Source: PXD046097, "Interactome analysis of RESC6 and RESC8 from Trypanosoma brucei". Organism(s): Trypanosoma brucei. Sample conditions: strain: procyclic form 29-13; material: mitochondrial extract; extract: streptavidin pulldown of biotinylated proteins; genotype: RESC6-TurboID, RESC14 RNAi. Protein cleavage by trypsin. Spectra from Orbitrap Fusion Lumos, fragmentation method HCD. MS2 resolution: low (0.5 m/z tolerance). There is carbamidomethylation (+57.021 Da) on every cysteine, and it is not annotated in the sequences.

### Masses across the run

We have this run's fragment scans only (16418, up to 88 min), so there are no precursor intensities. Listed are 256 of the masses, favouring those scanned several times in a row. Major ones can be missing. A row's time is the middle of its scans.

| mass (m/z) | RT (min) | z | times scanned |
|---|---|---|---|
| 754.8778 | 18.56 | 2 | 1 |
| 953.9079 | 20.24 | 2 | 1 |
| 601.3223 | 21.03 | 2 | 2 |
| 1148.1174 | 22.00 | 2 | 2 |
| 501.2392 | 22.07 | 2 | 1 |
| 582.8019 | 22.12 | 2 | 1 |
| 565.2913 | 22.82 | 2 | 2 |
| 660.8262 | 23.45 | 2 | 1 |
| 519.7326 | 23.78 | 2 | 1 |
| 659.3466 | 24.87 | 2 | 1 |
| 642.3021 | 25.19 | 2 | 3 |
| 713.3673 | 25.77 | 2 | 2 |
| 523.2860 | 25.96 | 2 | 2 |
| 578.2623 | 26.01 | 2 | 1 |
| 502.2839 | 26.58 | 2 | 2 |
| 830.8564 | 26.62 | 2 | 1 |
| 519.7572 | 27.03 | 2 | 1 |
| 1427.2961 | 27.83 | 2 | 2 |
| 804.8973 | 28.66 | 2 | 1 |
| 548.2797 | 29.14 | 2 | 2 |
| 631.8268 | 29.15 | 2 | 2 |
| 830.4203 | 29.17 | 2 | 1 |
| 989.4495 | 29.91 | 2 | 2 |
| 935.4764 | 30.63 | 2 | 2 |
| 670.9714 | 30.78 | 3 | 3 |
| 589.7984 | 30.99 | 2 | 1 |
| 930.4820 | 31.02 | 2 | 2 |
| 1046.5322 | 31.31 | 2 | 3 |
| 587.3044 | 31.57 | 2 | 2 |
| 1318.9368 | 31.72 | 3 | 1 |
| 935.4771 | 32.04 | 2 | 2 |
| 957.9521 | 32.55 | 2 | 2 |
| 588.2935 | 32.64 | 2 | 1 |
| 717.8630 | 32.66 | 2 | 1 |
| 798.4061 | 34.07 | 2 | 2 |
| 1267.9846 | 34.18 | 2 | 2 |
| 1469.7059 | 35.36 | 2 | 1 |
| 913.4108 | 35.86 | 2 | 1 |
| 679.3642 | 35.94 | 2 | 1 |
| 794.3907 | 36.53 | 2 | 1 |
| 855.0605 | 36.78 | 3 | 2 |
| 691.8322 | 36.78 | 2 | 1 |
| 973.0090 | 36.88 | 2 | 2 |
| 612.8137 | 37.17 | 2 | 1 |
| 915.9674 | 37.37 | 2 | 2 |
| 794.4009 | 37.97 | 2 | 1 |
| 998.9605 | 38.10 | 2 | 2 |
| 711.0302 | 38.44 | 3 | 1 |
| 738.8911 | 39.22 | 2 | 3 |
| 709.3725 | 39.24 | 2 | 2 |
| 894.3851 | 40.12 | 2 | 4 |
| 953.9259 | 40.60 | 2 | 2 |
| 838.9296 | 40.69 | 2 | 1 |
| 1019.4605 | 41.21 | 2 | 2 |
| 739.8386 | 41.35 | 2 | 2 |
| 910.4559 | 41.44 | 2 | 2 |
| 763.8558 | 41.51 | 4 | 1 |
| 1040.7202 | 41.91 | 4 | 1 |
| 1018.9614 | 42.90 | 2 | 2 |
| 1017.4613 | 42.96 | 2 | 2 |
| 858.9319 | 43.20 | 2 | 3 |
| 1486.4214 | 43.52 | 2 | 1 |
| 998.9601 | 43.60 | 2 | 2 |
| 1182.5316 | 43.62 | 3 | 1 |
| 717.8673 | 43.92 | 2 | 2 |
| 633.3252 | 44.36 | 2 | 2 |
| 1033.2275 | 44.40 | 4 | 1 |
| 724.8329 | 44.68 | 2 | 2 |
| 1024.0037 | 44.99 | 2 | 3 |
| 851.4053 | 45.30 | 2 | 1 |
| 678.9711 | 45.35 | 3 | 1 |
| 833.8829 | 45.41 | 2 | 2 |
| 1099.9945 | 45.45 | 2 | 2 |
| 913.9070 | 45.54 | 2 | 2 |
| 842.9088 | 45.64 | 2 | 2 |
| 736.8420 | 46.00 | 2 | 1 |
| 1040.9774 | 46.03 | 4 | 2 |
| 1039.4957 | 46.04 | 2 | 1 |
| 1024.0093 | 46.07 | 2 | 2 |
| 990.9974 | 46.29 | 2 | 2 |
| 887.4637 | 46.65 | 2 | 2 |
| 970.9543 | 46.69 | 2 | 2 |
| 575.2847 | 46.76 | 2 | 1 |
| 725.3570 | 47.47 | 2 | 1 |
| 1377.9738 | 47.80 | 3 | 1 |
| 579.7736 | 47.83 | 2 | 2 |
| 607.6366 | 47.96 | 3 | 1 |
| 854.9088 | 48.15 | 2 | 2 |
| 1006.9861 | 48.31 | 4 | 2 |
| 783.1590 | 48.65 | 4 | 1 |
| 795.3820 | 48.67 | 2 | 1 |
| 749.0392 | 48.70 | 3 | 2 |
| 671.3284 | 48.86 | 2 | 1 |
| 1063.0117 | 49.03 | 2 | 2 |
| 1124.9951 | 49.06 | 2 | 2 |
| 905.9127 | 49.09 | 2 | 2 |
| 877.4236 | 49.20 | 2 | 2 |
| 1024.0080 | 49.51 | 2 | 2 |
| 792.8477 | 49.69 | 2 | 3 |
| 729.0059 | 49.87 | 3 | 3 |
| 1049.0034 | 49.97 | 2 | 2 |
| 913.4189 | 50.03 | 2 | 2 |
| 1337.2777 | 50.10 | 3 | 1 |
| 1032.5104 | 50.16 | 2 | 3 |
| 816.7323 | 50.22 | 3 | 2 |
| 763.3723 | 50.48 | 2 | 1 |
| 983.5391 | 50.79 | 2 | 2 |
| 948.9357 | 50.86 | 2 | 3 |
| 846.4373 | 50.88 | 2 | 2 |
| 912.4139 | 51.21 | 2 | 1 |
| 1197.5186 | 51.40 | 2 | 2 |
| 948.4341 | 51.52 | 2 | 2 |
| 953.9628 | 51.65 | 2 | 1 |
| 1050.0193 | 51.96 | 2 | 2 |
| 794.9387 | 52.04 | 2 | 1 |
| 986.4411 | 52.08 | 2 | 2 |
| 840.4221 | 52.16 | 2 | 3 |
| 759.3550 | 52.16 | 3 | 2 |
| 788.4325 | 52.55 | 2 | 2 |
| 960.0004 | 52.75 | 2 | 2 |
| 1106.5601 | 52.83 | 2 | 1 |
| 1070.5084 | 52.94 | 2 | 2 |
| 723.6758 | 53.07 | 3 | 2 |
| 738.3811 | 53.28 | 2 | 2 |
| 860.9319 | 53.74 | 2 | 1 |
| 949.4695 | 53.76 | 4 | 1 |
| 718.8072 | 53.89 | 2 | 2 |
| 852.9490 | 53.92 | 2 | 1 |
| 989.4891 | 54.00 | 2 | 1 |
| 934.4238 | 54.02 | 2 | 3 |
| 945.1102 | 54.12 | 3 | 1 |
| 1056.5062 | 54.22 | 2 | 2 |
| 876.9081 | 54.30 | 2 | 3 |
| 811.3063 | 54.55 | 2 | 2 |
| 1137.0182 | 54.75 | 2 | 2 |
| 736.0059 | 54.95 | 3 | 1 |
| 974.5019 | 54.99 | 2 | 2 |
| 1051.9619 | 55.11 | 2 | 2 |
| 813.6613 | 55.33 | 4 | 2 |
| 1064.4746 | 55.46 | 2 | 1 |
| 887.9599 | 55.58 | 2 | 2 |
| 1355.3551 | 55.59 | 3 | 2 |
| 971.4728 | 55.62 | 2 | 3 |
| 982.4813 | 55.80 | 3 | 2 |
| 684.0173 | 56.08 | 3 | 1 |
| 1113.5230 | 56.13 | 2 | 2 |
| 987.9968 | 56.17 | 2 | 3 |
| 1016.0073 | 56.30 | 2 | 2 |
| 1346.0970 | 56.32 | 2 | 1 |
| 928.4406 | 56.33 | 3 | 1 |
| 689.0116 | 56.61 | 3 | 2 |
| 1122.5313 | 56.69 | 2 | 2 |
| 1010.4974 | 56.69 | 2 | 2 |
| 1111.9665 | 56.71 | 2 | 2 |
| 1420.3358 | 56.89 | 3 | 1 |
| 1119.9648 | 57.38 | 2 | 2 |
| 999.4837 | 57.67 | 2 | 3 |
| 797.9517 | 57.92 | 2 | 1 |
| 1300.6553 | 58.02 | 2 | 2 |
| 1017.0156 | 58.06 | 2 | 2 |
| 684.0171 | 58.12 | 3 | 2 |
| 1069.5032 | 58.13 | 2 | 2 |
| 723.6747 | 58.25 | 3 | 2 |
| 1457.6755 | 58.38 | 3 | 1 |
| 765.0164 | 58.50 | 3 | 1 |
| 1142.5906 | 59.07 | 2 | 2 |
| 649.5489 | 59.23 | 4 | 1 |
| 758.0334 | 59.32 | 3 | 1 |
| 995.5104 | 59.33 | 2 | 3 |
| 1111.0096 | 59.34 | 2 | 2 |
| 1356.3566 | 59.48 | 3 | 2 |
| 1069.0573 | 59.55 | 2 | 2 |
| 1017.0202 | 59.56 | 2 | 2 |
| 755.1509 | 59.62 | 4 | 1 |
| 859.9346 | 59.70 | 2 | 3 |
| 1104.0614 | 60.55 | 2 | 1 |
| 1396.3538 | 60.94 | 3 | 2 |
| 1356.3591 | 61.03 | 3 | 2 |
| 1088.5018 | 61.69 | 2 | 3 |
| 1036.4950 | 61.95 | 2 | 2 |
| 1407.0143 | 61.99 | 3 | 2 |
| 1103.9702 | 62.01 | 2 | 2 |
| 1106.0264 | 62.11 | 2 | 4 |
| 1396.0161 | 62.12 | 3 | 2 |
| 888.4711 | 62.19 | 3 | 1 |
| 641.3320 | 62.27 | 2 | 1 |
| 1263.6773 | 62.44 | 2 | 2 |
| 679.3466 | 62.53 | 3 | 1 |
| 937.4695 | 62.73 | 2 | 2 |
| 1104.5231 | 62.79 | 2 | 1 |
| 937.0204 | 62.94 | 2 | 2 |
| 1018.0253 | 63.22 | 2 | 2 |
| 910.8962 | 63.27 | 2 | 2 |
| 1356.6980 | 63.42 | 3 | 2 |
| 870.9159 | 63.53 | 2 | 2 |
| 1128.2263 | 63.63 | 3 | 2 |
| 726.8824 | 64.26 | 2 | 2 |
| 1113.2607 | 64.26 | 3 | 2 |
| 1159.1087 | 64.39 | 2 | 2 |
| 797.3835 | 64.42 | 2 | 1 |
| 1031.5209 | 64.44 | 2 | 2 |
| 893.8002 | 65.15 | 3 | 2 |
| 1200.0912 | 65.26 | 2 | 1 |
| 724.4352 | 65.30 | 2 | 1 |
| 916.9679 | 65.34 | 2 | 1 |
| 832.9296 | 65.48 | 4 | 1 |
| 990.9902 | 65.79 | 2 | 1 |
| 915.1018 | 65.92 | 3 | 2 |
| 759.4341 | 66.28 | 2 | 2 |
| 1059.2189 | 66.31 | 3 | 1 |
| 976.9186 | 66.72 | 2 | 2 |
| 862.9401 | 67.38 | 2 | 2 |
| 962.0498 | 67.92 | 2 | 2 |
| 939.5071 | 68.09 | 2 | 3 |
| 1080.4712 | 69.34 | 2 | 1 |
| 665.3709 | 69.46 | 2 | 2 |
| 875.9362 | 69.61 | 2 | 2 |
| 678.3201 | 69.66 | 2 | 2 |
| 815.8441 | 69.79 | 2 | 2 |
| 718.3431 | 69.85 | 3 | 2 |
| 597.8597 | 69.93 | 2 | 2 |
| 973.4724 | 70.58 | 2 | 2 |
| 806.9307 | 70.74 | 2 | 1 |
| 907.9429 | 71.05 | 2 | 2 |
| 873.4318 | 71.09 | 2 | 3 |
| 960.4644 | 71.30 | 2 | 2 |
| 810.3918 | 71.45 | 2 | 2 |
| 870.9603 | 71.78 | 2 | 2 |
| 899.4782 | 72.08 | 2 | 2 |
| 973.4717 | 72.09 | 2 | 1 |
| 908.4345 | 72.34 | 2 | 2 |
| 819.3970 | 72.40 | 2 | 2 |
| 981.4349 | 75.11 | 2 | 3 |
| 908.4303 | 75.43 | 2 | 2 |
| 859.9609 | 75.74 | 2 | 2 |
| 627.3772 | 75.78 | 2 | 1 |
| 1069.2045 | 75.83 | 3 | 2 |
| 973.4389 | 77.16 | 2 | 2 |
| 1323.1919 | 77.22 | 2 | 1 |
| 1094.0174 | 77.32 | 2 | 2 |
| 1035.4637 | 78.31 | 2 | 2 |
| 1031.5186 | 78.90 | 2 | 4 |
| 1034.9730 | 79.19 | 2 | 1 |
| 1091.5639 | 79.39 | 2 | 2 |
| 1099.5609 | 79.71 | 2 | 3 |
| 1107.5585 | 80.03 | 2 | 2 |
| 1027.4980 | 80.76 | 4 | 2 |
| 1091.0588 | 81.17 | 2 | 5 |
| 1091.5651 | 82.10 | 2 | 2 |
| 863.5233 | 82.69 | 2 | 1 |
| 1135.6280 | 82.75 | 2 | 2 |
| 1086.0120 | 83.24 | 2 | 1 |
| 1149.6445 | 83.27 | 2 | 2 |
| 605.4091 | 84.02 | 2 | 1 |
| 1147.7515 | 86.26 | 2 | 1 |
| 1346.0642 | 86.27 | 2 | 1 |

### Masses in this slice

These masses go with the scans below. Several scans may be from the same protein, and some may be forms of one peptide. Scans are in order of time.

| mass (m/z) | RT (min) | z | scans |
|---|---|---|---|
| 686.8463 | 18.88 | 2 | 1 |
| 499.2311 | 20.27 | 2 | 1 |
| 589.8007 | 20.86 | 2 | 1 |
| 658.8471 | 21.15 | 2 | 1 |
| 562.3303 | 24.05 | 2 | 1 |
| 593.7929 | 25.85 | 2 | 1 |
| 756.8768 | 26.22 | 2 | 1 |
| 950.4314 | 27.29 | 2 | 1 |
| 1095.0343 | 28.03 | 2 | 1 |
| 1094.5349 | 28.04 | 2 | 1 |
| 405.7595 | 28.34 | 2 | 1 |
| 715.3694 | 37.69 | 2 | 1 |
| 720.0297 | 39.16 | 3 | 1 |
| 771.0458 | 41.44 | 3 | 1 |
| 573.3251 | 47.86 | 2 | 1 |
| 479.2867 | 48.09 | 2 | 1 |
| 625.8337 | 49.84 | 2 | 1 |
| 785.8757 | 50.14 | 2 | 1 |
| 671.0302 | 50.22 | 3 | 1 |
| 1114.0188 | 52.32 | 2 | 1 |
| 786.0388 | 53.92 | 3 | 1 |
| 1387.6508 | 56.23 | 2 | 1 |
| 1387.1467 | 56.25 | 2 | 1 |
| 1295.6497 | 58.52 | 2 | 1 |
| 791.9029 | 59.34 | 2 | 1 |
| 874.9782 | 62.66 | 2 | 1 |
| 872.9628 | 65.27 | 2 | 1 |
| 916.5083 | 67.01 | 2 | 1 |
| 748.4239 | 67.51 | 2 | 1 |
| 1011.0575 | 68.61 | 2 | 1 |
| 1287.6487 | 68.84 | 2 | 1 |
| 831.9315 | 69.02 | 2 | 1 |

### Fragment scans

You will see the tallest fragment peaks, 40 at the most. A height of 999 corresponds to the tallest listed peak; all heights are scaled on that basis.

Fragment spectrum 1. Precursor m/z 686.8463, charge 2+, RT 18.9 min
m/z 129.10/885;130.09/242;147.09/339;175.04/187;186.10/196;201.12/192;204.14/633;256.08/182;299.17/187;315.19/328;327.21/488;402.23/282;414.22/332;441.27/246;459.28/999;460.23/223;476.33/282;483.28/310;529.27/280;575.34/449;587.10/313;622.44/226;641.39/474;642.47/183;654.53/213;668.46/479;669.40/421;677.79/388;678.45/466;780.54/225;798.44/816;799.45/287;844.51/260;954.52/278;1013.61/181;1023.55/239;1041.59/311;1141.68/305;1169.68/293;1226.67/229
Match: EATARPGDVGSQGK
Posterior probability: 99%
Lower-ranked matches: none
From: Flagellar Member 7 (Tb11.01.8650, Q380Z7)
Assigned peaks: 147.09 [y1], 204.14 [y2], 476.33 [y5], 575.34 [y6], 844.51 [y9], 587.10 [y12++], 622.44 [y13++], 201.12 [b2], 529.27 [b5], 798.44 [b8], 954.52 [b10], 1041.59 [b11], 1169.68 [b12], 1226.67 [b13], 129.10 [y1-H2O], 186.10 [y2-H2O], 315.19 [y3-NH3], 402.23 [y4-NH3], 459.28 [y5-NH3], 780.54 [b8-H2O], 1023.55 [b11-H2O], 677.79 [precursor-H2O++], 460.23 [y5-NH3 isotope], 799.45 [b8 isotope]

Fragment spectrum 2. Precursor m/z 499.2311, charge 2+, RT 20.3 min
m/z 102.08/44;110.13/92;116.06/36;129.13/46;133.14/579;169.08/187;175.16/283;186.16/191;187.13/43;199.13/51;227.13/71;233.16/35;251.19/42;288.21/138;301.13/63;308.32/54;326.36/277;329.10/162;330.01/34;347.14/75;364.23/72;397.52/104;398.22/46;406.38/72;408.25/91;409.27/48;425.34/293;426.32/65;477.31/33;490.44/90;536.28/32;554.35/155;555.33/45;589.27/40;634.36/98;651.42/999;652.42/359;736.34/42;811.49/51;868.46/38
Match: EGCPEHLR
Posterior probability: 99%
Lower-ranked matches: none
From: 3-hydroxyacyl-CoA dehydrogenase C-terminal domain-containing protein (Tb10.70.3190, Q38BJ2)
Assigned peaks: 175.16 [y1], 288.21 [y2], 425.34 [y3], 554.35 [y4], 651.42 [y5], 326.36 [y5++], 811.49 [y6], 406.38 [y6++], 868.46 [y7], 187.13 [b2], 347.14 [b3], 408.25 [y3-NH3], 536.28 [y4-H2O], 634.36 [y5-NH3], 169.08 [b2-H2O], 329.10 [b3-H2O], 102.08 [a1], 490.44 [precursor-H2O++], 110.13 [Imm-H], 652.42 [y5 isotope]

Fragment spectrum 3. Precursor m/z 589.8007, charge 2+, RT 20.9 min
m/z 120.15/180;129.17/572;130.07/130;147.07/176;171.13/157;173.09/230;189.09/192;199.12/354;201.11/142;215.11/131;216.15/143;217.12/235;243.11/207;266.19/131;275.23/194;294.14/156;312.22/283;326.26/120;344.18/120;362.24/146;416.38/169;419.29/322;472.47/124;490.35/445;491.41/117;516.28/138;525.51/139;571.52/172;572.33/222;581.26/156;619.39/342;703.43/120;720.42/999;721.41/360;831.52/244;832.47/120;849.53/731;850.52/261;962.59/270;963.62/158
Match: ESLETEAGSKK
Posterior probability: 99%
Lower-ranked matches: none
From: DNA-directed DNA polymerase (Tb11.02.0770, Q386I5)
Assigned peaks: 147.07 [y1], 275.23 [y2], 362.24 [y3], 419.29 [y4], 490.35 [y5], 619.39 [y6], 720.42 [y7], 849.53 [y8], 962.59 [y9], 525.51 [y10++], 217.12 [b2], 129.17 [y1-H2O], 344.18 [y3-H2O], 703.43 [y7-NH3], 416.38 [y8-H2O++], 199.12 [b2-H2O], 312.22 [b3-H2O], 189.09 [a2], 491.41 [y5 isotope], 721.41 [y7 isotope], 850.52 [y8 isotope], 963.62 [y9 isotope]

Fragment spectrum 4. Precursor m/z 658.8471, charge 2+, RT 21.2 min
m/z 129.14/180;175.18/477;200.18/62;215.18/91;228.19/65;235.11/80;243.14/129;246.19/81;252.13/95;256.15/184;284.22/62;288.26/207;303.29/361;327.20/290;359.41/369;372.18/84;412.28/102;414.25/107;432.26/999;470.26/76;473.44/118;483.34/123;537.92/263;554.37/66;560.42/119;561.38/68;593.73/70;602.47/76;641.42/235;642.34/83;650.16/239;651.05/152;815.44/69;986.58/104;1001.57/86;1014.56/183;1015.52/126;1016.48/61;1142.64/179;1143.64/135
Match: IEEIDREEKR
Posterior probability: 99%
Lower-ranked matches: none
From: 73 kDa paraflagellar rod protein (PFRC, Q26789)
Assigned peaks: 175.18 [y1], 303.29 [y2], 432.26 [y3], 561.38 [y4], 359.41 [y5++], 473.44 [y7++], 537.92 [y8++], 602.47 [y9++], 243.14 [b2], 372.18 [b3], 1014.56 [b8], 1142.64 [b9], 414.25 [y3-H2O], 815.44 [y6-NH3], 215.18 [a2], 986.58 [a8], 650.16 [precursor-H2O++], 1015.52 [b8 isotope], 1143.64 [b9 isotope]

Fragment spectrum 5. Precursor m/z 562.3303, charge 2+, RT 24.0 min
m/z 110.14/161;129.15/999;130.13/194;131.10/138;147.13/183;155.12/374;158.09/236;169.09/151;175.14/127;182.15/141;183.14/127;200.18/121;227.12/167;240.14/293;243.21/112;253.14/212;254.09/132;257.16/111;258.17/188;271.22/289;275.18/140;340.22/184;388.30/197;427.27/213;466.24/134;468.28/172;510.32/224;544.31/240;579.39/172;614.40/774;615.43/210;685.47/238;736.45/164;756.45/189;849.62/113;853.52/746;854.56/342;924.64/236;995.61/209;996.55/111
Match: KAAPAAPELQK
Posterior probability: 99%
Lower-ranked matches: none
From: 3-hydroxyacyl-CoA dehydrogenase C-terminal domain-containing protein (Tb10.70.3190, Q38BJ2)
Assigned peaks: 147.13 [y1], 275.18 [y2], 388.30 [y3], 614.40 [y5], 685.47 [y6], 756.45 [y7], 853.52 [y8], 427.27 [y8++], 924.64 [y9], 995.61 [y10], 200.18 [b2], 271.22 [b3], 510.32 [b6], 736.45 [b8], 849.62 [b9], 129.15 [y1-H2O], 257.16 [y2-H2O], 258.17 [y2-NH3], 182.15 [b2-H2O], 253.14 [b3-H2O], 243.21 [a3], 340.22 [a4], 579.39 [a7], 615.43 [y5 isotope], 854.56 [y8 isotope], 996.55 [y10 isotope]

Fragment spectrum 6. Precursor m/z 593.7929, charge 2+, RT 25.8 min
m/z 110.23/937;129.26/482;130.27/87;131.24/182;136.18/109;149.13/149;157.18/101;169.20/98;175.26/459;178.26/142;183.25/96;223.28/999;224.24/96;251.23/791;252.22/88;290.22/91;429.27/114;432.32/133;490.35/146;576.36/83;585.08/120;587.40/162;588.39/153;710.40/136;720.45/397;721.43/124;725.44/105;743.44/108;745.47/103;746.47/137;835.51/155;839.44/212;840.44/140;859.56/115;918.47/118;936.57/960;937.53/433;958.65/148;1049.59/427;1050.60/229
Match: HLTDTELSDR
Posterior probability: 99%
Lower-ranked matches: none
From: 3-hydroxyacyl-CoA dehydrogenase C-terminal domain-containing protein (Tb10.70.3190, Q38BJ2)
Assigned peaks: 175.26 [y1], 290.22 [y2], 490.35 [y4], 720.45 [y6], 835.51 [y7], 936.57 [y8], 1049.59 [y9], 251.23 [b2], 157.18 [y1-H2O], 918.47 [y8-H2O], 223.28 [a2], 585.08 [precursor-H2O++], 721.43 [y6 isotope], 937.53 [y8 isotope], 1050.60 [y9 isotope]

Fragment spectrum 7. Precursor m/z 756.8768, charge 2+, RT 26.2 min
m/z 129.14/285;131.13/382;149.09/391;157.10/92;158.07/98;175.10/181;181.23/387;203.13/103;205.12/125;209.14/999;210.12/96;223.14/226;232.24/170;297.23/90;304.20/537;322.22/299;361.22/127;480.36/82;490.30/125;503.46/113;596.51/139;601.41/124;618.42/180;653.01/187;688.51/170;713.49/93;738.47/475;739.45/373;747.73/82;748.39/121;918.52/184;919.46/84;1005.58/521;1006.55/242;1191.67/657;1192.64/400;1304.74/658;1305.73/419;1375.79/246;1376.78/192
Match: HALWSYHKEEGR
Posterior probability: 99%
Lower-ranked matches: none
From: Uncharacterized protein (Tb05.26K5.220, Q57ZW9)
Assigned peaks: 175.10 [y1], 232.24 [y2], 361.22 [y3], 618.42 [y5], 918.52 [y7], 1005.58 [y8], 1191.67 [y9], 596.51 [y9++], 1304.74 [y10], 653.01 [y10++], 1375.79 [y11], 688.51 [y11++], 209.14 [b2], 322.22 [b3], 157.10 [y1-H2O], 601.41 [y5-NH3], 738.47 [y6-NH3], 304.20 [b3-H2O], 181.23 [a2], 480.36 [a4], 490.30 [y4 or b4-H2O], 503.46 [y8++ or b8-H2O++], 747.73 [precursor-H2O++], 919.46 [y7 isotope], 1192.64 [y9 isotope], 1305.73 [y10 isotope], 1376.78 [y11 isotope]

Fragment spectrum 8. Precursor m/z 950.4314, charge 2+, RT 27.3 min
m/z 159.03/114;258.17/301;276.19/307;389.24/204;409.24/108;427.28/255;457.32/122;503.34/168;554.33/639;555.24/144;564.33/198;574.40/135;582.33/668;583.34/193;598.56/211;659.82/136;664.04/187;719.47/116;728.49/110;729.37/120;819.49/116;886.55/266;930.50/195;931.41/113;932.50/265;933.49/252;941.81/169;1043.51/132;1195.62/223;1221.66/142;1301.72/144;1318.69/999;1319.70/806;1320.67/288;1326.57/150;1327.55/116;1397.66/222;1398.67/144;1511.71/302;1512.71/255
Match: SAAGSAHPGTDENMANIEK
Posterior probability: 99%
Lower-ranked matches: none
From: Fe2OG dioxygenase domain-containing protein (Tb11.01.2740, Q383I2)
Assigned peaks: 276.19 [y2], 389.24 [y3], 503.34 [y4], 574.40 [y5], 819.49 [y7], 1221.66 [y11], 1318.69 [y12], 659.82 [y12++], 728.49 [y13++], 159.03 [b2], 582.33 [b7], 1195.62 [b13], 598.56 [b13++], 1326.57 [b14], 664.04 [b14++], 1397.66 [b15], 1511.71 [b16], 258.17 [y2-H2O], 930.50 [y8-H2O], 1301.72 [y12-NH3], 719.47 [y13-H2O++], 427.28 [b6-H2O], 564.33 [b7-H2O], 554.33 [a7], 941.81 [precursor-H2O++], 583.34 [b7 isotope], 931.41 [y8-H2O isotope], 1319.70 [y12 isotope], 1327.55 [b14 isotope], 1398.67 [b15 isotope], 1512.71 [b16 isotope]

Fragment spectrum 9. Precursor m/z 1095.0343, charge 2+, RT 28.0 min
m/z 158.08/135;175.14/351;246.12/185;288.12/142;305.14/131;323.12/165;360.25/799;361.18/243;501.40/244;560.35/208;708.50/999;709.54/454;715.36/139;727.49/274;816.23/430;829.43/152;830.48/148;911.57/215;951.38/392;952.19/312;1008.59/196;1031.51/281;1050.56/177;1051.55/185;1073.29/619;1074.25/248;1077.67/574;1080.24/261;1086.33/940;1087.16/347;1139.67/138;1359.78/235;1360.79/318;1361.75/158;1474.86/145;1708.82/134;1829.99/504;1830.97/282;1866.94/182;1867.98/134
Match: SAEAAERN[Deamidated]PIVTQTSTGDNAR
Posterior probability: 90%
Lower-ranked matches: none
From: Uncharacterized protein (Tb05.26K5.220, Q57ZW9)
Assigned peaks: 175.14 [y1], 246.12 [y2], 360.25 [y3], 1050.56 [y10], 1359.78 [y13], 1474.86 [y14], 816.23 [y15++], 1830.97 [y17], 951.38 [y18++], 1051.55 [y20++], 288.12 [b3], 715.36 [b7], 1139.67 [b11], 829.43 [b16++], 1829.99 [b18], 158.08 [y1-NH3], 1086.33 [precursor-H2O++], 361.18 [y3 isotope]

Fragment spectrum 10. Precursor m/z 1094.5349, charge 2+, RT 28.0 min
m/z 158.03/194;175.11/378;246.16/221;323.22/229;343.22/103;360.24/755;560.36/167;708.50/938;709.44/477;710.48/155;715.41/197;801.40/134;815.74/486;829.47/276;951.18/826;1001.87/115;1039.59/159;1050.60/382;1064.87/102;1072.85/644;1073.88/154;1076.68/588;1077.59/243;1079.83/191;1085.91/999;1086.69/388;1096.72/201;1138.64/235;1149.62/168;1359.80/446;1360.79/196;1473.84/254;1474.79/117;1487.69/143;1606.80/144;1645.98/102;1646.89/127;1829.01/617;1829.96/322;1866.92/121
Against scan 9, this peptide measures about 1.00 Da lighter. Recurring here: scan 9's b7, y1, y2, y3, y10, y13, y15++ and y18++.
Match: SAEAAERNPIVTQTSTGDNAR
Posterior probability: 99%
Lower-ranked matches: none
From: Uncharacterized protein (Tb05.26K5.220, Q57ZW9)
Assigned peaks: 175.11 [y1], 246.16 [y2], 360.24 [y3], 1050.60 [y10], 1149.62 [y11], 1359.80 [y13], 1473.84 [y14], 815.74 [y15++], 1829.96 [y17], 951.18 [y18++], 715.41 [b7], 829.47 [b8], 1039.59 [b10], 1138.64 [b11], 1829.01 [b18], 343.22 [y3-NH3], 801.40 [a8], 1085.91 [precursor-H2O++], 1360.79 [y13 isotope], 1474.79 [y14 isotope]

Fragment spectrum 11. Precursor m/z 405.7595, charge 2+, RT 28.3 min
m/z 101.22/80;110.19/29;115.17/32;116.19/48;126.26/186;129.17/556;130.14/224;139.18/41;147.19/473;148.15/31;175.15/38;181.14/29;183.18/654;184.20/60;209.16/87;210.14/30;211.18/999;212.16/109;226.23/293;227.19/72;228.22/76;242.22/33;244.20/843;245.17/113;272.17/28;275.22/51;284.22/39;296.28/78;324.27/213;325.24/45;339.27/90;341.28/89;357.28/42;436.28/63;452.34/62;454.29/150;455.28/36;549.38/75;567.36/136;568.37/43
Match: no peptide assigned

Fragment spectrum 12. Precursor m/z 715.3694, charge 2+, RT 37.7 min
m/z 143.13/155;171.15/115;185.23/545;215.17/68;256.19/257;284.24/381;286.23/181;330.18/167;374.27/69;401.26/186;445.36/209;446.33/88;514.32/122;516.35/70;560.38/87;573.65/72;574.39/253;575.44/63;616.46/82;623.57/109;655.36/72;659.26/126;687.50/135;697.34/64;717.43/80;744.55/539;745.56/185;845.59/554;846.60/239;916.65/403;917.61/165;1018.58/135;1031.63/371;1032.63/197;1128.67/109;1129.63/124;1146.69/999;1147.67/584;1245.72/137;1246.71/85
Match: [Acetyl]-AAVDDATGLEAARK
Posterior probability: 99%
Lower-ranked matches: none
From: 73 kDa paraflagellar rod protein (PFRC, Q26789)
Assigned peaks: 374.27 [y3], 445.36 [y4], 574.39 [y5], 687.50 [y6], 744.55 [y7], 845.59 [y8], 916.65 [y9], 1031.63 [y10], 516.35 [y10++], 1146.69 [y11], 1245.72 [y12], 623.57 [y12++], 659.26 [y13++], 185.23 [b2], 284.24 [b3], 514.32 [b5], 286.23 [y2-NH3], 1128.67 [y11-H2O], 1129.63 [y11-NH3], 256.19 [a3], 575.44 [y5 isotope], 745.56 [y7 isotope], 846.60 [y8 isotope], 917.61 [y9 isotope], 1032.63 [y10 isotope], 1147.67 [y11 isotope], 1246.71 [y12 isotope]

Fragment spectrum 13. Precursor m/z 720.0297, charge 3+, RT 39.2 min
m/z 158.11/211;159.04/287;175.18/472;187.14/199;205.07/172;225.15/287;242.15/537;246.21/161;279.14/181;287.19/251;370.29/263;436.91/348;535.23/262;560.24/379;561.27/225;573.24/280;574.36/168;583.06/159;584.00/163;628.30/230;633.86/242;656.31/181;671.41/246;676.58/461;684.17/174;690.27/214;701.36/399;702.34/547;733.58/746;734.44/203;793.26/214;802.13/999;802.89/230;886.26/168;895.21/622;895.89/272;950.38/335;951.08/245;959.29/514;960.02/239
Match: LQQWHSTIYESPDRLER
Posterior probability: 99%
Lower-ranked matches: none
From: DNA-directed DNA polymerase (Tb11.02.0770, Q386I5)
Assigned peaks: 175.18 [y1], 573.24 [y4], 436.91 [y7++], 583.06 [y9++], 690.27 [y11++], 733.58 [y12++], 802.13 [y13++], 535.23 [y13+++], 895.21 [y14++], 959.29 [y15++], 242.15 [b2], 370.29 [b3], 158.11 [y1-NH3], 671.41 [y5-NH3], 225.15 [b2-NH3], 287.19 [y2-NH3 or y4++], 159.04 [Imm-W]

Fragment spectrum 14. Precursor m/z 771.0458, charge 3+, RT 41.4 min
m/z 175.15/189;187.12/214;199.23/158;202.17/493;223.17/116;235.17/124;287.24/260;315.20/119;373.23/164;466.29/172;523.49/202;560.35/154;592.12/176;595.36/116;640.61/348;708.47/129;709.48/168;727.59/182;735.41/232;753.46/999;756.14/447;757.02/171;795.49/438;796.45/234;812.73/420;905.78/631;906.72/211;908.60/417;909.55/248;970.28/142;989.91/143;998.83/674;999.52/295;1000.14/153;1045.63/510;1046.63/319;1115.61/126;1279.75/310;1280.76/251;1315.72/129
Match: SGGLGEGELGSSPHHLSLEQYR picked at isotope +1
Posterior probability: 90%
Lower-ranked matches: none
From: Fe2OG dioxygenase domain-containing protein (Tb11.01.2740, Q383I2)
Assigned peaks: 175.15 [y1], 466.29 [y3], 595.36 [y4], 708.47 [y5], 795.49 [y6], 908.60 [y7], 1045.63 [y8], 523.49 [y8++], 592.12 [y9++], 1279.75 [y10], 640.61 [y10++], 727.59 [y12++], 756.14 [y13++], 812.73 [y14++], 905.78 [y16++], 970.28 [y17++], 998.83 [y18++], 202.17 [b3], 315.20 [b4], 287.24 [a4], 796.45 [y6 isotope], 909.55 [y7 isotope], 1046.63 [y8 isotope], 1280.76 [y10 isotope]

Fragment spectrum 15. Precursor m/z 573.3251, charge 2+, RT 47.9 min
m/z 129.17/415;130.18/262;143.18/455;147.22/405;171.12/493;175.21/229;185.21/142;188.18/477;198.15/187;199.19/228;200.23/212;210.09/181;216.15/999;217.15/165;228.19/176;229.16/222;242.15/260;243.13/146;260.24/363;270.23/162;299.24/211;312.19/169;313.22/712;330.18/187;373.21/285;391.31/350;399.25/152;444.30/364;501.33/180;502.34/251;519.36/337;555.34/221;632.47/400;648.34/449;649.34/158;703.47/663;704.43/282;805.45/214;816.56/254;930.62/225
Match: NTNIAIQMIK
Posterior probability: 99%
Lower-ranked matches: none
From: Uncharacterized protein (Tb05.26K5.220, Q57ZW9)
Assigned peaks: 147.22 [y1], 260.24 [y2], 391.31 [y3], 519.36 [y4], 632.47 [y5], 703.47 [y6], 816.56 [y7], 930.62 [y8], 216.15 [b2], 330.18 [b3], 129.17 [y1-H2O], 242.15 [y2-H2O], 373.21 [y3-H2O], 501.33 [y4-H2O], 502.34 [y4-NH3], 198.15 [b2-H2O], 199.19 [b2-NH3], 312.19 [b3-H2O], 313.22 [b3-NH3], 188.18 [a2], 704.43 [y6 isotope]

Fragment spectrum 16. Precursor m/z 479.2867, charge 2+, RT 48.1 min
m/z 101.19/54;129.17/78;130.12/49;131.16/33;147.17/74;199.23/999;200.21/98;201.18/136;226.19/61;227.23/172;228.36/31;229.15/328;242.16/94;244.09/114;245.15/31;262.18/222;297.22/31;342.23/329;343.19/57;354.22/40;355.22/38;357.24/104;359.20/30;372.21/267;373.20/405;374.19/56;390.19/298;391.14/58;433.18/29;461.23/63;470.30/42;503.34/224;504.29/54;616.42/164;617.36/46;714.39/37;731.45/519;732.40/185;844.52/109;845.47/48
Match: LIDLIQDK
Posterior probability: 99%
Lower-ranked matches: none
From: 73 kDa paraflagellar rod protein (PFRC, Q26789)
Assigned peaks: 147.17 [y1], 262.18 [y2], 390.19 [y3], 503.34 [y4], 616.42 [y5], 731.45 [y6], 844.52 [y7], 227.23 [b2], 342.23 [b3], 129.17 [y1-H2O], 244.09 [y2-H2O], 372.21 [y3-H2O], 373.20 [y3-NH3], 714.39 [y6-NH3], 357.24 [y6-H2O++], 199.23 [a2], 470.30 [precursor-H2O++], 374.19 [y3-NH3 isotope], 391.14 [y3 isotope], 504.29 [y4 isotope], 617.36 [y5 isotope], 732.40 [y6 isotope], 845.47 [y7 isotope]

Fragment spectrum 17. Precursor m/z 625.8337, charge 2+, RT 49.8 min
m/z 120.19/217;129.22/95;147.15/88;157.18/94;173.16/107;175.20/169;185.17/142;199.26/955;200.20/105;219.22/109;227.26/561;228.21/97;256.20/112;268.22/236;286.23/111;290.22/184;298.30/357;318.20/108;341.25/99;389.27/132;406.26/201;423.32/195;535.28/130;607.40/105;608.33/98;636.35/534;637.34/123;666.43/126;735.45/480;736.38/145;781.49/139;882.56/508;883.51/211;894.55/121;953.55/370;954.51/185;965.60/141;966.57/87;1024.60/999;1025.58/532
Match: LIAAFVTEACR
Posterior probability: 99%
Lower-ranked matches: none
From: 3-hydroxyacyl-CoA dehydrogenase C-terminal domain-containing protein (Tb10.70.3190, Q38BJ2)
Assigned peaks: 175.20 [y1], 406.26 [y3], 535.28 [y4], 636.35 [y5], 735.45 [y6], 882.56 [y7], 953.55 [y8], 1024.60 [y9], 227.26 [b2], 298.30 [b3], 157.18 [y1-H2O], 318.20 [y2-NH3], 389.27 [y3-NH3], 199.26 [a2], 341.25 [a4], 120.19 [Imm-F], 637.34 [y5 isotope], 736.38 [y6 isotope], 883.51 [y7 isotope], 954.51 [y8 isotope], 1025.58 [y9 isotope]

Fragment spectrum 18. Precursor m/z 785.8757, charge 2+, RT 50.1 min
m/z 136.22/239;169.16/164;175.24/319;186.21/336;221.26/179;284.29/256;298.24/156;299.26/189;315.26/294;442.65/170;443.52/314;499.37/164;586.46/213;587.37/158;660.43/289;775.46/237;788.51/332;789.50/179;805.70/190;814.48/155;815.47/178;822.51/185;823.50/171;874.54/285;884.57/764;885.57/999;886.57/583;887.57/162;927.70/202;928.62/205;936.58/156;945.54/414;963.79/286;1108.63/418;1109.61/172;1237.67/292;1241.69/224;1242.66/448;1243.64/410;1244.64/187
Match: YGIEYAVDNELER
Posterior probability: 99%
Lower-ranked matches: none
From: Uncharacterized protein (Tb05.3C6.60, Q582F0)
Assigned peaks: 175.24 [y1], 660.43 [y5], 775.46 [y6], 874.54 [y7], 945.54 [y8], 1108.63 [y9], 1237.67 [y10], 221.26 [b2], 928.62 [y8-NH3], 1109.61 [y9 isotope]

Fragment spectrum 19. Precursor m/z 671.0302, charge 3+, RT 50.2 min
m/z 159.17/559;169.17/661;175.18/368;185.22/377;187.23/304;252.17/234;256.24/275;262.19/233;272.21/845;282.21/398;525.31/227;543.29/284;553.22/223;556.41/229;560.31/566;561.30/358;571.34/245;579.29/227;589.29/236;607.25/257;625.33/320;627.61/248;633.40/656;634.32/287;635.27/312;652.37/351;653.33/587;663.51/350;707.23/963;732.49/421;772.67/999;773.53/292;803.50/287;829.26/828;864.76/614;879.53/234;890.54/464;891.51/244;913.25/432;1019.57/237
Match: VSPALMSAASSIPLREEPR
Posterior probability: 99%
Lower-ranked matches: none
From: DNA-directed DNA polymerase (Tb11.02.0770, Q386I5)
Assigned peaks: 175.18 [y1], 272.21 [y2], 707.23 [y13++], 772.67 [y14++], 829.26 [y15++], 553.22 [y15+++], 864.76 [y16++], 913.25 [y17++], 187.23 [b2], 607.25 [b13++], 879.53 [y7-NH3], 159.17 [a2], 256.24 [a3], 663.51 [y12++ or b14++]

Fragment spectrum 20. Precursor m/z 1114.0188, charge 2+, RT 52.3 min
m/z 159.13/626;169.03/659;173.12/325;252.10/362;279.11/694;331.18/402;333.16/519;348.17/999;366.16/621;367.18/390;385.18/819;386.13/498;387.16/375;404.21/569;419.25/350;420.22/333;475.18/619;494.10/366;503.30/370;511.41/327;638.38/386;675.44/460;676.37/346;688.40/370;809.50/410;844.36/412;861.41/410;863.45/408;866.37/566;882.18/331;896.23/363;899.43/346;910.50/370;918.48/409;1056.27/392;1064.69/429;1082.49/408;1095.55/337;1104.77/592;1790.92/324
Match: no reliable match

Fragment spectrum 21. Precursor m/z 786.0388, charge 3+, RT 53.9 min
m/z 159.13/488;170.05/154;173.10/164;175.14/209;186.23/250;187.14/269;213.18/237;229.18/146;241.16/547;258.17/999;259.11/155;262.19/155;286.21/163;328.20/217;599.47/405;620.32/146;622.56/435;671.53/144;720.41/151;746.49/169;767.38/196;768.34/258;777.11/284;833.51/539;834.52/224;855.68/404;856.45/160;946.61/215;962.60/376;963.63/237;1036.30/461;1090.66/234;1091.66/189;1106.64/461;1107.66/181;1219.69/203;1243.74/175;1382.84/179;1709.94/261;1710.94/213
Match: WVSGGCPDDYEKESFPTLLR
Posterior probability: 99%
Lower-ranked matches: none
From: Uncharacterized protein (Tb05.3C6.60, Q582F0)
Assigned peaks: 175.14 [y1], 599.47 [y5], 746.49 [y6], 833.51 [y7], 962.60 [y8], 1090.66 [y9], 1219.69 [y10], 1382.84 [y11], 1709.94 [y14], 855.68 [y14++], 1036.30 [y18++], 286.21 [b2], 187.14 [b3++], 258.17 [a2], 159.13 [Imm-W], 834.52 [y7 isotope], 963.63 [y8 isotope], 1710.94 [y14 isotope]

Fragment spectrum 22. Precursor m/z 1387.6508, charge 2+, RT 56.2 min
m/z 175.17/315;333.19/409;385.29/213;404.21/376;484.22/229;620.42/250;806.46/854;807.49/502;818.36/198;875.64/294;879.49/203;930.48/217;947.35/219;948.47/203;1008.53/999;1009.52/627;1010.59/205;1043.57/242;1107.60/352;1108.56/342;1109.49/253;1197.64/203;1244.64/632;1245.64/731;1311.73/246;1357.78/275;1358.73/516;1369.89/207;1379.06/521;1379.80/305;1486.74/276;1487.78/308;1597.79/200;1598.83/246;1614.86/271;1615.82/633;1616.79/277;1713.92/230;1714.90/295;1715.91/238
Match: TACLENEELVQELHVSDWSETQR picked at isotope +1
Posterior probability: 90%
Lower-ranked matches: none
From: 73 kDa paraflagellar rod protein (PFRC, Q26789)
Assigned peaks: 175.17 [y1], 404.21 [y3], 620.42 [y5], 806.46 [y6], 1008.53 [y8], 1107.60 [y9], 1244.64 [y10], 1357.78 [y11], 1486.74 [y12], 1614.86 [y13], 1713.92 [y14], 333.19 [b3], 818.36 [b7], 947.35 [b8], 1597.79 [y13-NH3], 930.48 [b8-NH3], 1379.06 [precursor-NH3++], 807.49 [y6 isotope], 1009.52 [y8 isotope], 1487.78 [y12 isotope], 1598.83 [y13-NH3 isotope], 1714.90 [y14 isotope]

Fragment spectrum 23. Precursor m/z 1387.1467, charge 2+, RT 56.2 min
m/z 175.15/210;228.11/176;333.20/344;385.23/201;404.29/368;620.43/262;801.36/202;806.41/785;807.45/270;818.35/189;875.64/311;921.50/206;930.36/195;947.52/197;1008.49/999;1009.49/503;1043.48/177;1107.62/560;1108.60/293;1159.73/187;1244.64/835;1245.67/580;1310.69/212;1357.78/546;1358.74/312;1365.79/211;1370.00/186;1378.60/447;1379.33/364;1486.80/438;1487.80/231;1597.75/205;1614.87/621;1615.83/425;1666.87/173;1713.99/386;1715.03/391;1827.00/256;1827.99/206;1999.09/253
Match: TACLENEELVQELHVSDWSETQR
Posterior probability: 99%
Lower-ranked matches: none
From: 73 kDa paraflagellar rod protein (PFRC, Q26789)
Assigned peaks: 175.15 [y1], 404.29 [y3], 620.43 [y5], 806.41 [y6], 921.50 [y7], 1008.49 [y8], 1107.62 [y9], 1244.64 [y10], 1357.78 [y11], 1486.80 [y12], 1614.87 [y13], 1713.99 [y14], 1827.00 [y15], 333.20 [b3], 818.35 [b7], 947.52 [b8], 1159.73 [b10], 1666.87 [b14], 1597.75 [y13-NH3], 801.36 [b7-NH3], 930.36 [b8-NH3], 1043.48 [b9-NH3], 1378.60 [precursor-H2O++], 807.45 [y6 isotope], 1009.49 [y8 isotope], 1108.60 [y9 isotope], 1245.67 [y10 isotope], 1358.74 [y11 isotope], 1487.80 [y12 isotope], 1615.83 [y13 isotope], 1715.03 [y14 isotope], 1827.99 [y15 isotope]

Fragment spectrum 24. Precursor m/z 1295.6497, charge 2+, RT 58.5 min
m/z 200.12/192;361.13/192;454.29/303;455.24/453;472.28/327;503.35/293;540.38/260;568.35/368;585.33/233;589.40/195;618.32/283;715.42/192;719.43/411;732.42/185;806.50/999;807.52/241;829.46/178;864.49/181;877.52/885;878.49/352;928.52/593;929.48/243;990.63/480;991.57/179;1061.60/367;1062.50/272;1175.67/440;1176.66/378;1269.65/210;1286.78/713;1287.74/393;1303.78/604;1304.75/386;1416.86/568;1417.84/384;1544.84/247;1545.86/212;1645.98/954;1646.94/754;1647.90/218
Match: QVEDIM[Oxidation]NVTQIQNALASTDDQIK
Posterior probability: 99%
Lower-ranked matches: none
From: 73 kDa paraflagellar rod protein (PFRC, Q26789)
Assigned peaks: 503.35 [y4], 618.32 [y5], 719.43 [y6], 806.50 [y7], 877.52 [y8], 990.63 [y9], 1061.60 [y10], 1175.67 [y11], 1303.78 [y12], 1416.86 [y13], 1544.84 [y14], 1645.98 [y15], 472.28 [b4], 585.33 [b5], 732.42 [b6], 454.29 [b4-H2O], 455.24 [b4-NH3], 568.35 [b5-NH3], 715.42 [b6-NH3], 829.46 [b7-NH3], 928.52 [b8-NH3], 1269.65 [b11-H2O], 200.12 [a2], 1286.78 [precursor-H2O++], 807.52 [y7 isotope], 878.49 [y8 isotope], 929.48 [b8-NH3 isotope], 991.57 [y9 isotope], 1062.50 [y10 isotope], 1176.66 [y11 isotope], 1304.75 [y12 isotope], 1417.84 [y13 isotope], 1545.86 [y14 isotope], 1646.94 [y15 isotope]

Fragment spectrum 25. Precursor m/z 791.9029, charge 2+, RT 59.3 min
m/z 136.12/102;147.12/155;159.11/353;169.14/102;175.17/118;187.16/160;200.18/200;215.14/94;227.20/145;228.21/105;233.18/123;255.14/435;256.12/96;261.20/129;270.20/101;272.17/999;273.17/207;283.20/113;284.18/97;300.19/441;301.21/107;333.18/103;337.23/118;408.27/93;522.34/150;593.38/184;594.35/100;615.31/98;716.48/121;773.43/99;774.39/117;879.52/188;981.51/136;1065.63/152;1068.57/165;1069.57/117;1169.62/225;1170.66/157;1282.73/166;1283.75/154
Match: LFEQWYTETIPR
Posterior probability: 99%
Lower-ranked matches: none
From: Exonuclease domain-containing protein (Tb03.5L5.80, Q580W2)
Assigned peaks: 175.17 [y1], 272.17 [y2], 615.31 [y5], 716.48 [y6], 879.52 [y7], 1065.63 [y8], 261.20 [b2], 255.14 [y2-NH3], 233.18 [a2], 136.12 [Imm-Y], 159.11 [Imm-W]

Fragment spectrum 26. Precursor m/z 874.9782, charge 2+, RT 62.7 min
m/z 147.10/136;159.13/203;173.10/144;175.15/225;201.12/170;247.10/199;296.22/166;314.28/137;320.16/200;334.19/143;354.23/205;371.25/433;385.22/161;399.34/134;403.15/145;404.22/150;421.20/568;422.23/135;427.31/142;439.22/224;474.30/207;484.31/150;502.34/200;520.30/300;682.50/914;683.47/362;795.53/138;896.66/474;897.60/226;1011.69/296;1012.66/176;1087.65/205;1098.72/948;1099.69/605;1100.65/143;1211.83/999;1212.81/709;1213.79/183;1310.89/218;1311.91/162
Match: SSYTVLSDTLPTLPVR
Posterior probability: 99%
Lower-ranked matches: none
From: Enoyl-CoA hydratase/Enoyl-CoA isomerase/3-hydroxyacyl-CoA dehydrogenase, putative (28H13.415, Q586V7)
Assigned peaks: 371.25 [y3], 484.31 [y4], 682.50 [y6], 795.53 [y7], 896.66 [y8], 1011.69 [y9], 1098.72 [y10], 1211.83 [y11], 1310.89 [y12], 439.22 [b4], 354.23 [y3-NH3], 320.16 [b3-H2O], 421.20 [b4-H2O], 520.30 [b5-H2O], 147.10 [a2], 175.15 [b2 or y1], 422.23 [b4-H2O isotope], 683.47 [y6 isotope], 897.60 [y8 isotope], 1012.66 [y9 isotope], 1099.69 [y10 isotope], 1212.81 [y11 isotope], 1311.91 [y12 isotope]

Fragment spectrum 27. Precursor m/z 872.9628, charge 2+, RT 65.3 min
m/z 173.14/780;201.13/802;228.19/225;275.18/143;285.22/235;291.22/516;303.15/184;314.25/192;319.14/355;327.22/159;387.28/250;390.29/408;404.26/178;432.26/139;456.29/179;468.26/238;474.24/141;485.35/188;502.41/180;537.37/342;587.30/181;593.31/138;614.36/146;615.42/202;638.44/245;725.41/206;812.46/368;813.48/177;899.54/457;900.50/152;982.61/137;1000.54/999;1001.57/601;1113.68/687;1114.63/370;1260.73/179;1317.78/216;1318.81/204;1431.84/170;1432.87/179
Match: SLLNGFITSSSTFVGSK
Posterior probability: 99%
Lower-ranked matches: none
From: Uncharacterized protein (Tb05.3C6.60, Q582F0)
Assigned peaks: 291.22 [y3], 390.29 [y4], 537.37 [y5], 638.44 [y6], 725.41 [y7], 812.46 [y8], 899.54 [y9], 1000.54 [y10], 1113.68 [y11], 1260.73 [y12], 1317.78 [y13], 1431.84 [y14], 201.13 [b2], 314.25 [b3], 485.35 [b5], 982.61 [y10-H2O], 468.26 [b5-NH3], 614.36 [b6-H2O], 615.42 [b6-NH3], 173.14 [a2], 813.48 [y8 isotope], 900.50 [y9 isotope], 1001.57 [y10 isotope], 1114.63 [y11 isotope], 1318.81 [y13 isotope], 1432.87 [y14 isotope]

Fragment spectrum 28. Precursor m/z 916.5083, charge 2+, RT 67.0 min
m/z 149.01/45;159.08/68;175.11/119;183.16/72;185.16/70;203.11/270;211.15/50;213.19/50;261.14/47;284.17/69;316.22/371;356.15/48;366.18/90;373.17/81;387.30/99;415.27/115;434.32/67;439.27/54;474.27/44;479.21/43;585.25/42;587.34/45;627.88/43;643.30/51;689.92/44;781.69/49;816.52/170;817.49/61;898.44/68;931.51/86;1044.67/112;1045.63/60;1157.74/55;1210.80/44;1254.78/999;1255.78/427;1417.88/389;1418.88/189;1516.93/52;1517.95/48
Match: MALVYPIIDTQLTPTR
Posterior probability: 99%
Lower-ranked matches: none
From: Uncharacterized protein (Tb06.4F7.170, Q586B1)
Assigned peaks: 373.17 [y3], 474.27 [y4], 587.34 [y5], 816.52 [y7], 931.51 [y8], 1044.67 [y9], 1157.74 [y10], 1254.78 [y11], 627.88 [y11++], 1417.88 [y12], 1516.93 [y13], 203.11 [b2], 316.22 [b3], 415.27 [b4], 356.15 [y3-NH3], 185.16 [b2-H2O], 387.30 [a4], 175.11 [a2 or y1], 817.49 [y7 isotope], 1045.63 [y9 isotope], 1255.78 [y11 isotope], 1418.88 [y12 isotope], 1517.95 [y13 isotope]

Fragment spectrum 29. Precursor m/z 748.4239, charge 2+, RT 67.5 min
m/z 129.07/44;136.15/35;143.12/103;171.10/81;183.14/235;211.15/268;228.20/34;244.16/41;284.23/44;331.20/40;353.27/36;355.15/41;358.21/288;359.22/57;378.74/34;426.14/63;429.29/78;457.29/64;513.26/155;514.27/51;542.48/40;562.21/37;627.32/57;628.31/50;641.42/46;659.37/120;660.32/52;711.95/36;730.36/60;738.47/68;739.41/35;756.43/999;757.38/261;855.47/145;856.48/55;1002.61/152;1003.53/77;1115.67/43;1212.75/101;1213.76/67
Match: GILPLFVPPCASPK
Posterior probability: 99%
Lower-ranked matches: none
From: Piwi-like protein 1 (Tb10.70.5520, Q38C22)
Assigned peaks: 244.16 [y2], 331.20 [y3], 562.21 [y5], 659.37 [y6], 756.43 [y7], 378.74 [y7++], 855.47 [y8], 1002.61 [y9], 1115.67 [y10], 1212.75 [y11], 171.10 [b2], 284.23 [b3], 641.42 [b6], 129.07 [y1-H2O], 738.47 [y7-H2O], 143.12 [a2], 353.27 [a4], 660.32 [y6 isotope], 757.38 [y7 isotope], 856.48 [y8 isotope], 1003.53 [y9 isotope], 1213.76 [y11 isotope]

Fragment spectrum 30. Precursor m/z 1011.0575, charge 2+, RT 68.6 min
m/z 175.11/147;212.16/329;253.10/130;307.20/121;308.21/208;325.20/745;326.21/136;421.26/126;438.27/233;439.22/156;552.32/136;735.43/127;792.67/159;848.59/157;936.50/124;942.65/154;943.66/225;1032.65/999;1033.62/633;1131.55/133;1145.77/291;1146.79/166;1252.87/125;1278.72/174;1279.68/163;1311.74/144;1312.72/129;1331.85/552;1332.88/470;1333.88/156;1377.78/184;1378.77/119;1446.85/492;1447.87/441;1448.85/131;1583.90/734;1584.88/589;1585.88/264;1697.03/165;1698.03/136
Match: NPLIHDWLPSIGYQVLR
Posterior probability: 99%
Lower-ranked matches: none
From: 3-hydroxyacyl-CoA dehydrogenase C-terminal domain-containing protein (Tb10.70.3190, Q38BJ2)
Assigned peaks: 175.11 [y1], 735.43 [y6], 848.59 [y7], 1032.65 [y9], 1145.77 [y10], 1331.85 [y11], 1446.85 [y12], 1583.90 [y13], 792.67 [y13++], 1697.03 [y14], 212.16 [b2], 325.20 [b3], 438.27 [b4], 307.20 [b3-H2O], 308.21 [b3-NH3], 421.26 [b4-NH3], 1033.62 [y9 isotope], 1146.79 [y10 isotope], 1332.88 [y11 isotope], 1447.87 [y12 isotope], 1584.88 [y13 isotope], 1698.03 [y14 isotope]

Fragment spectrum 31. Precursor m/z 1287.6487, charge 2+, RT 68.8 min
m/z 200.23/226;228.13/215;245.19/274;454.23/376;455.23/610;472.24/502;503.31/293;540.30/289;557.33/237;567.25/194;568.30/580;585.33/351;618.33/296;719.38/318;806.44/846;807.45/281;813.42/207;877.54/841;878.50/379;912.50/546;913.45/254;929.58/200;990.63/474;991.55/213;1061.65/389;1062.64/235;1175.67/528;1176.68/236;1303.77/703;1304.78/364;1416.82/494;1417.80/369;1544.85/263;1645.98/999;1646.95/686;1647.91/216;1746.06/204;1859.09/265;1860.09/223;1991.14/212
Relative to scan 24, this peptide measures about 16.00 Da lighter. Recurring here: that scan's y8, y9, y10, y11, y12, y13, y14 and y15.
Match: QVEDIMNVTQIQNALASTDDQIK
Posterior probability: 99%
Lower-ranked matches: none
From: 73 kDa paraflagellar rod protein (PFRC, Q26789)
Assigned peaks: 503.31 [y4], 618.33 [y5], 719.38 [y6], 806.44 [y7], 877.54 [y8], 990.63 [y9], 1061.65 [y10], 1175.67 [y11], 1303.77 [y12], 1416.82 [y13], 1544.85 [y14], 1645.98 [y15], 1859.09 [y17], 228.13 [b2], 472.24 [b4], 585.33 [b5], 929.58 [b8], 454.23 [b4-H2O], 455.23 [b4-NH3], 567.25 [b5-H2O], 568.30 [b5-NH3], 813.42 [b7-NH3], 912.50 [b8-NH3], 200.23 [a2], 557.33 [a5], 807.45 [y7 isotope], 878.50 [y8 isotope], 913.45 [b8-NH3 isotope], 991.55 [y9 isotope], 1062.64 [y10 isotope], 1176.68 [y11 isotope], 1304.78 [y12 isotope], 1417.80 [y13 isotope], 1646.95 [y15 isotope], 1860.09 [y17 isotope]

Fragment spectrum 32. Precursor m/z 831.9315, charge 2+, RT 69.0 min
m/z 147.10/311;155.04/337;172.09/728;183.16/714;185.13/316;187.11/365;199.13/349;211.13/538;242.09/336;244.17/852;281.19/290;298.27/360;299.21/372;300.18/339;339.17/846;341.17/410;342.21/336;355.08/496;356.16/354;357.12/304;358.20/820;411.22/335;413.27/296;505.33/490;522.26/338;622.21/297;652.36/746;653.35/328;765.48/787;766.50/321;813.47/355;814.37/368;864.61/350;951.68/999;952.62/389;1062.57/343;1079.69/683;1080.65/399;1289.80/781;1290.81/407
Match: GNSDPLQSVLFFNPK
Posterior probability: 99%
Lower-ranked matches: none
From: HD domain-containing protein (Tb07.26A24.320, Q57X97)
Assigned peaks: 147.10 [y1], 244.17 [y2], 358.20 [y3], 505.33 [y4], 652.36 [y5], 765.48 [y6], 864.61 [y7], 951.68 [y8], 1079.69 [y9], 1289.80 [y11], 172.09 [b2], 242.09 [b3-NH3], 653.35 [y5 isotope], 766.50 [y6 isotope], 952.62 [y8 isotope], 1080.65 [y9 isotope], 1290.81 [y11 isotope]

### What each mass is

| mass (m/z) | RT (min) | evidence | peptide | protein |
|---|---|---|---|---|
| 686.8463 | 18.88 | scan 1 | EATARPGDVGSQGK | Flagellar Member 7 (Q380Z7) |
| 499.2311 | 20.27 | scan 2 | EGCPEHLR | 3-hydroxyacyl-CoA dehydrogenase C-terminal domain-containing protein (Q38BJ2) |
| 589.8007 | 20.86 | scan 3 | ESLETEAGSKK | DNA-directed DNA polymerase (Q386I5) |
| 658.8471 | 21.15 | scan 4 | IEEIDREEKR | PFRC |
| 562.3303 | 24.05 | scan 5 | KAAPAAPELQK | 3-hydroxyacyl-CoA dehydrogenase C-terminal domain-containing protein (Q38BJ2) |
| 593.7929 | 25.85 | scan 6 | HLTDTELSDR | 3-hydroxyacyl-CoA dehydrogenase C-terminal domain-containing protein (Q38BJ2) |
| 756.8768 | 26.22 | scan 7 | HALWSYHKEEGR | Tb05.26K5.220 |
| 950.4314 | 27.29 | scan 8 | SAAGSAHPGTDENMANIEK | Fe2OG dioxygenase domain-containing protein (Q383I2) |
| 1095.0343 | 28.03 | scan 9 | SAEAAERN[Deamidated]PIVTQTSTGDNAR | Tb05.26K5.220 |
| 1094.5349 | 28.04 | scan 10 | SAEAAERNPIVTQTSTGDNAR | Tb05.26K5.220 |
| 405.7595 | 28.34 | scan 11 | unknown | - |
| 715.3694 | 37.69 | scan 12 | [Acetyl]-AAVDDATGLEAARK | PFRC |
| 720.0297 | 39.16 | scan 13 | LQQWHSTIYESPDRLER | DNA-directed DNA polymerase (Q386I5) |
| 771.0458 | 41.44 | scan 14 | SGGLGEGELGSSPHHLSLEQYR picked at isotope +1 | Fe2OG dioxygenase domain-containing protein (Q383I2) |
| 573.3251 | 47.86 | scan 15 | NTNIAIQMIK | Tb05.26K5.220 |
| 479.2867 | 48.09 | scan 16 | LIDLIQDK | PFRC |
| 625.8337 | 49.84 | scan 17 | LIAAFVTEACR | 3-hydroxyacyl-CoA dehydrogenase C-terminal domain-containing protein (Q38BJ2) |
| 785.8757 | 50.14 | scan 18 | YGIEYAVDNELER | Tb05.3C6.60 |
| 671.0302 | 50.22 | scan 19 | VSPALMSAASSIPLREEPR | DNA-directed DNA polymerase (Q386I5) |
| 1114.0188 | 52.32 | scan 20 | unknown | - |
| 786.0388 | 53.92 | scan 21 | WVSGGCPDDYEKESFPTLLR | Tb05.3C6.60 |
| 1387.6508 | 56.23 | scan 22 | TACLENEELVQELHVSDWSETQR picked at isotope +1 | PFRC |
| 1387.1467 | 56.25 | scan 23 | TACLENEELVQELHVSDWSETQR | PFRC |
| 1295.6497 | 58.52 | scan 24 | QVEDIM[Oxidation]NVTQIQNALASTDDQIK | PFRC |
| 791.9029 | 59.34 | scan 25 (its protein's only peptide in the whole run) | LFEQWYTETIPR | Tb03.5L5.80 (rests on one peptide) |
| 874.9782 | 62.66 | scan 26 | SSYTVLSDTLPTLPVR | 28H13.415 |
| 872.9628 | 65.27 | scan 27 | SLLNGFITSSSTFVGSK | Tb05.3C6.60 |
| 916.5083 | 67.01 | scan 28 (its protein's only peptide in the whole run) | MALVYPIIDTQLTPTR | Tb06.4F7.170 (rests on one peptide) |
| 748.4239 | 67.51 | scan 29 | GILPLFVPPCASPK | Piwi-like protein 1 (Q38C22) |
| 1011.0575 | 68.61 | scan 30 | NPLIHDWLPSIGYQVLR | 3-hydroxyacyl-CoA dehydrogenase C-terminal domain-containing protein (Q38BJ2) |
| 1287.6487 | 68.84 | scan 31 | QVEDIMNVTQIQNALASTDDQIK | PFRC |
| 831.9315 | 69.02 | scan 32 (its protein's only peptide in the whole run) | GNSDPLQSVLFFNPK | Tb07.26A24.320 (rests on one peptide) |

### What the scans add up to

- Scans 2, 5, 6, 17 and 30: 5 peptides of 3-hydroxyacyl-CoA dehydrogenase C-terminal domain-containing protein (Tb10.70.3190, Q38BJ2). These scans cover residues 38-48, 923-930, 959-969, 1020-1036 and 1077-1086 of its 1183 residues.
- Scans 3, 13 and 19: 3 peptides of DNA-directed DNA polymerase (Tb11.02.0770, Q386I5). These scans cover residues 436-454, 495-511 and 1129-1139 of its 1629 residues.
- Scans 4, 12, 16, 22, 23, 24 and 31: 5 peptides of 73 kDa paraflagellar rod protein (PFRC, Q26789). These scans cover residues 2-15, 25-47, 166-188, 227-234 and 348-357 of its 595 residues.
- Scans 7, 9, 10 and 15: 3 peptides of Uncharacterized protein (Tb05.26K5.220, Q57ZW9). These scans cover residues 43-52, 109-120 and 317-337 of its 370 residues.
- Scans 8 and 14: 2 peptides of Fe2OG dioxygenase domain-containing protein (Tb11.01.2740, Q383I2). These scans cover residues 254-275 and 561-579 of its 650 residues.
- Scans 18, 21 and 27: 3 peptides of Uncharacterized protein (Tb05.3C6.60, Q582F0). These scans cover residues 204-216, 453-469 and 499-518 of its 529 residues.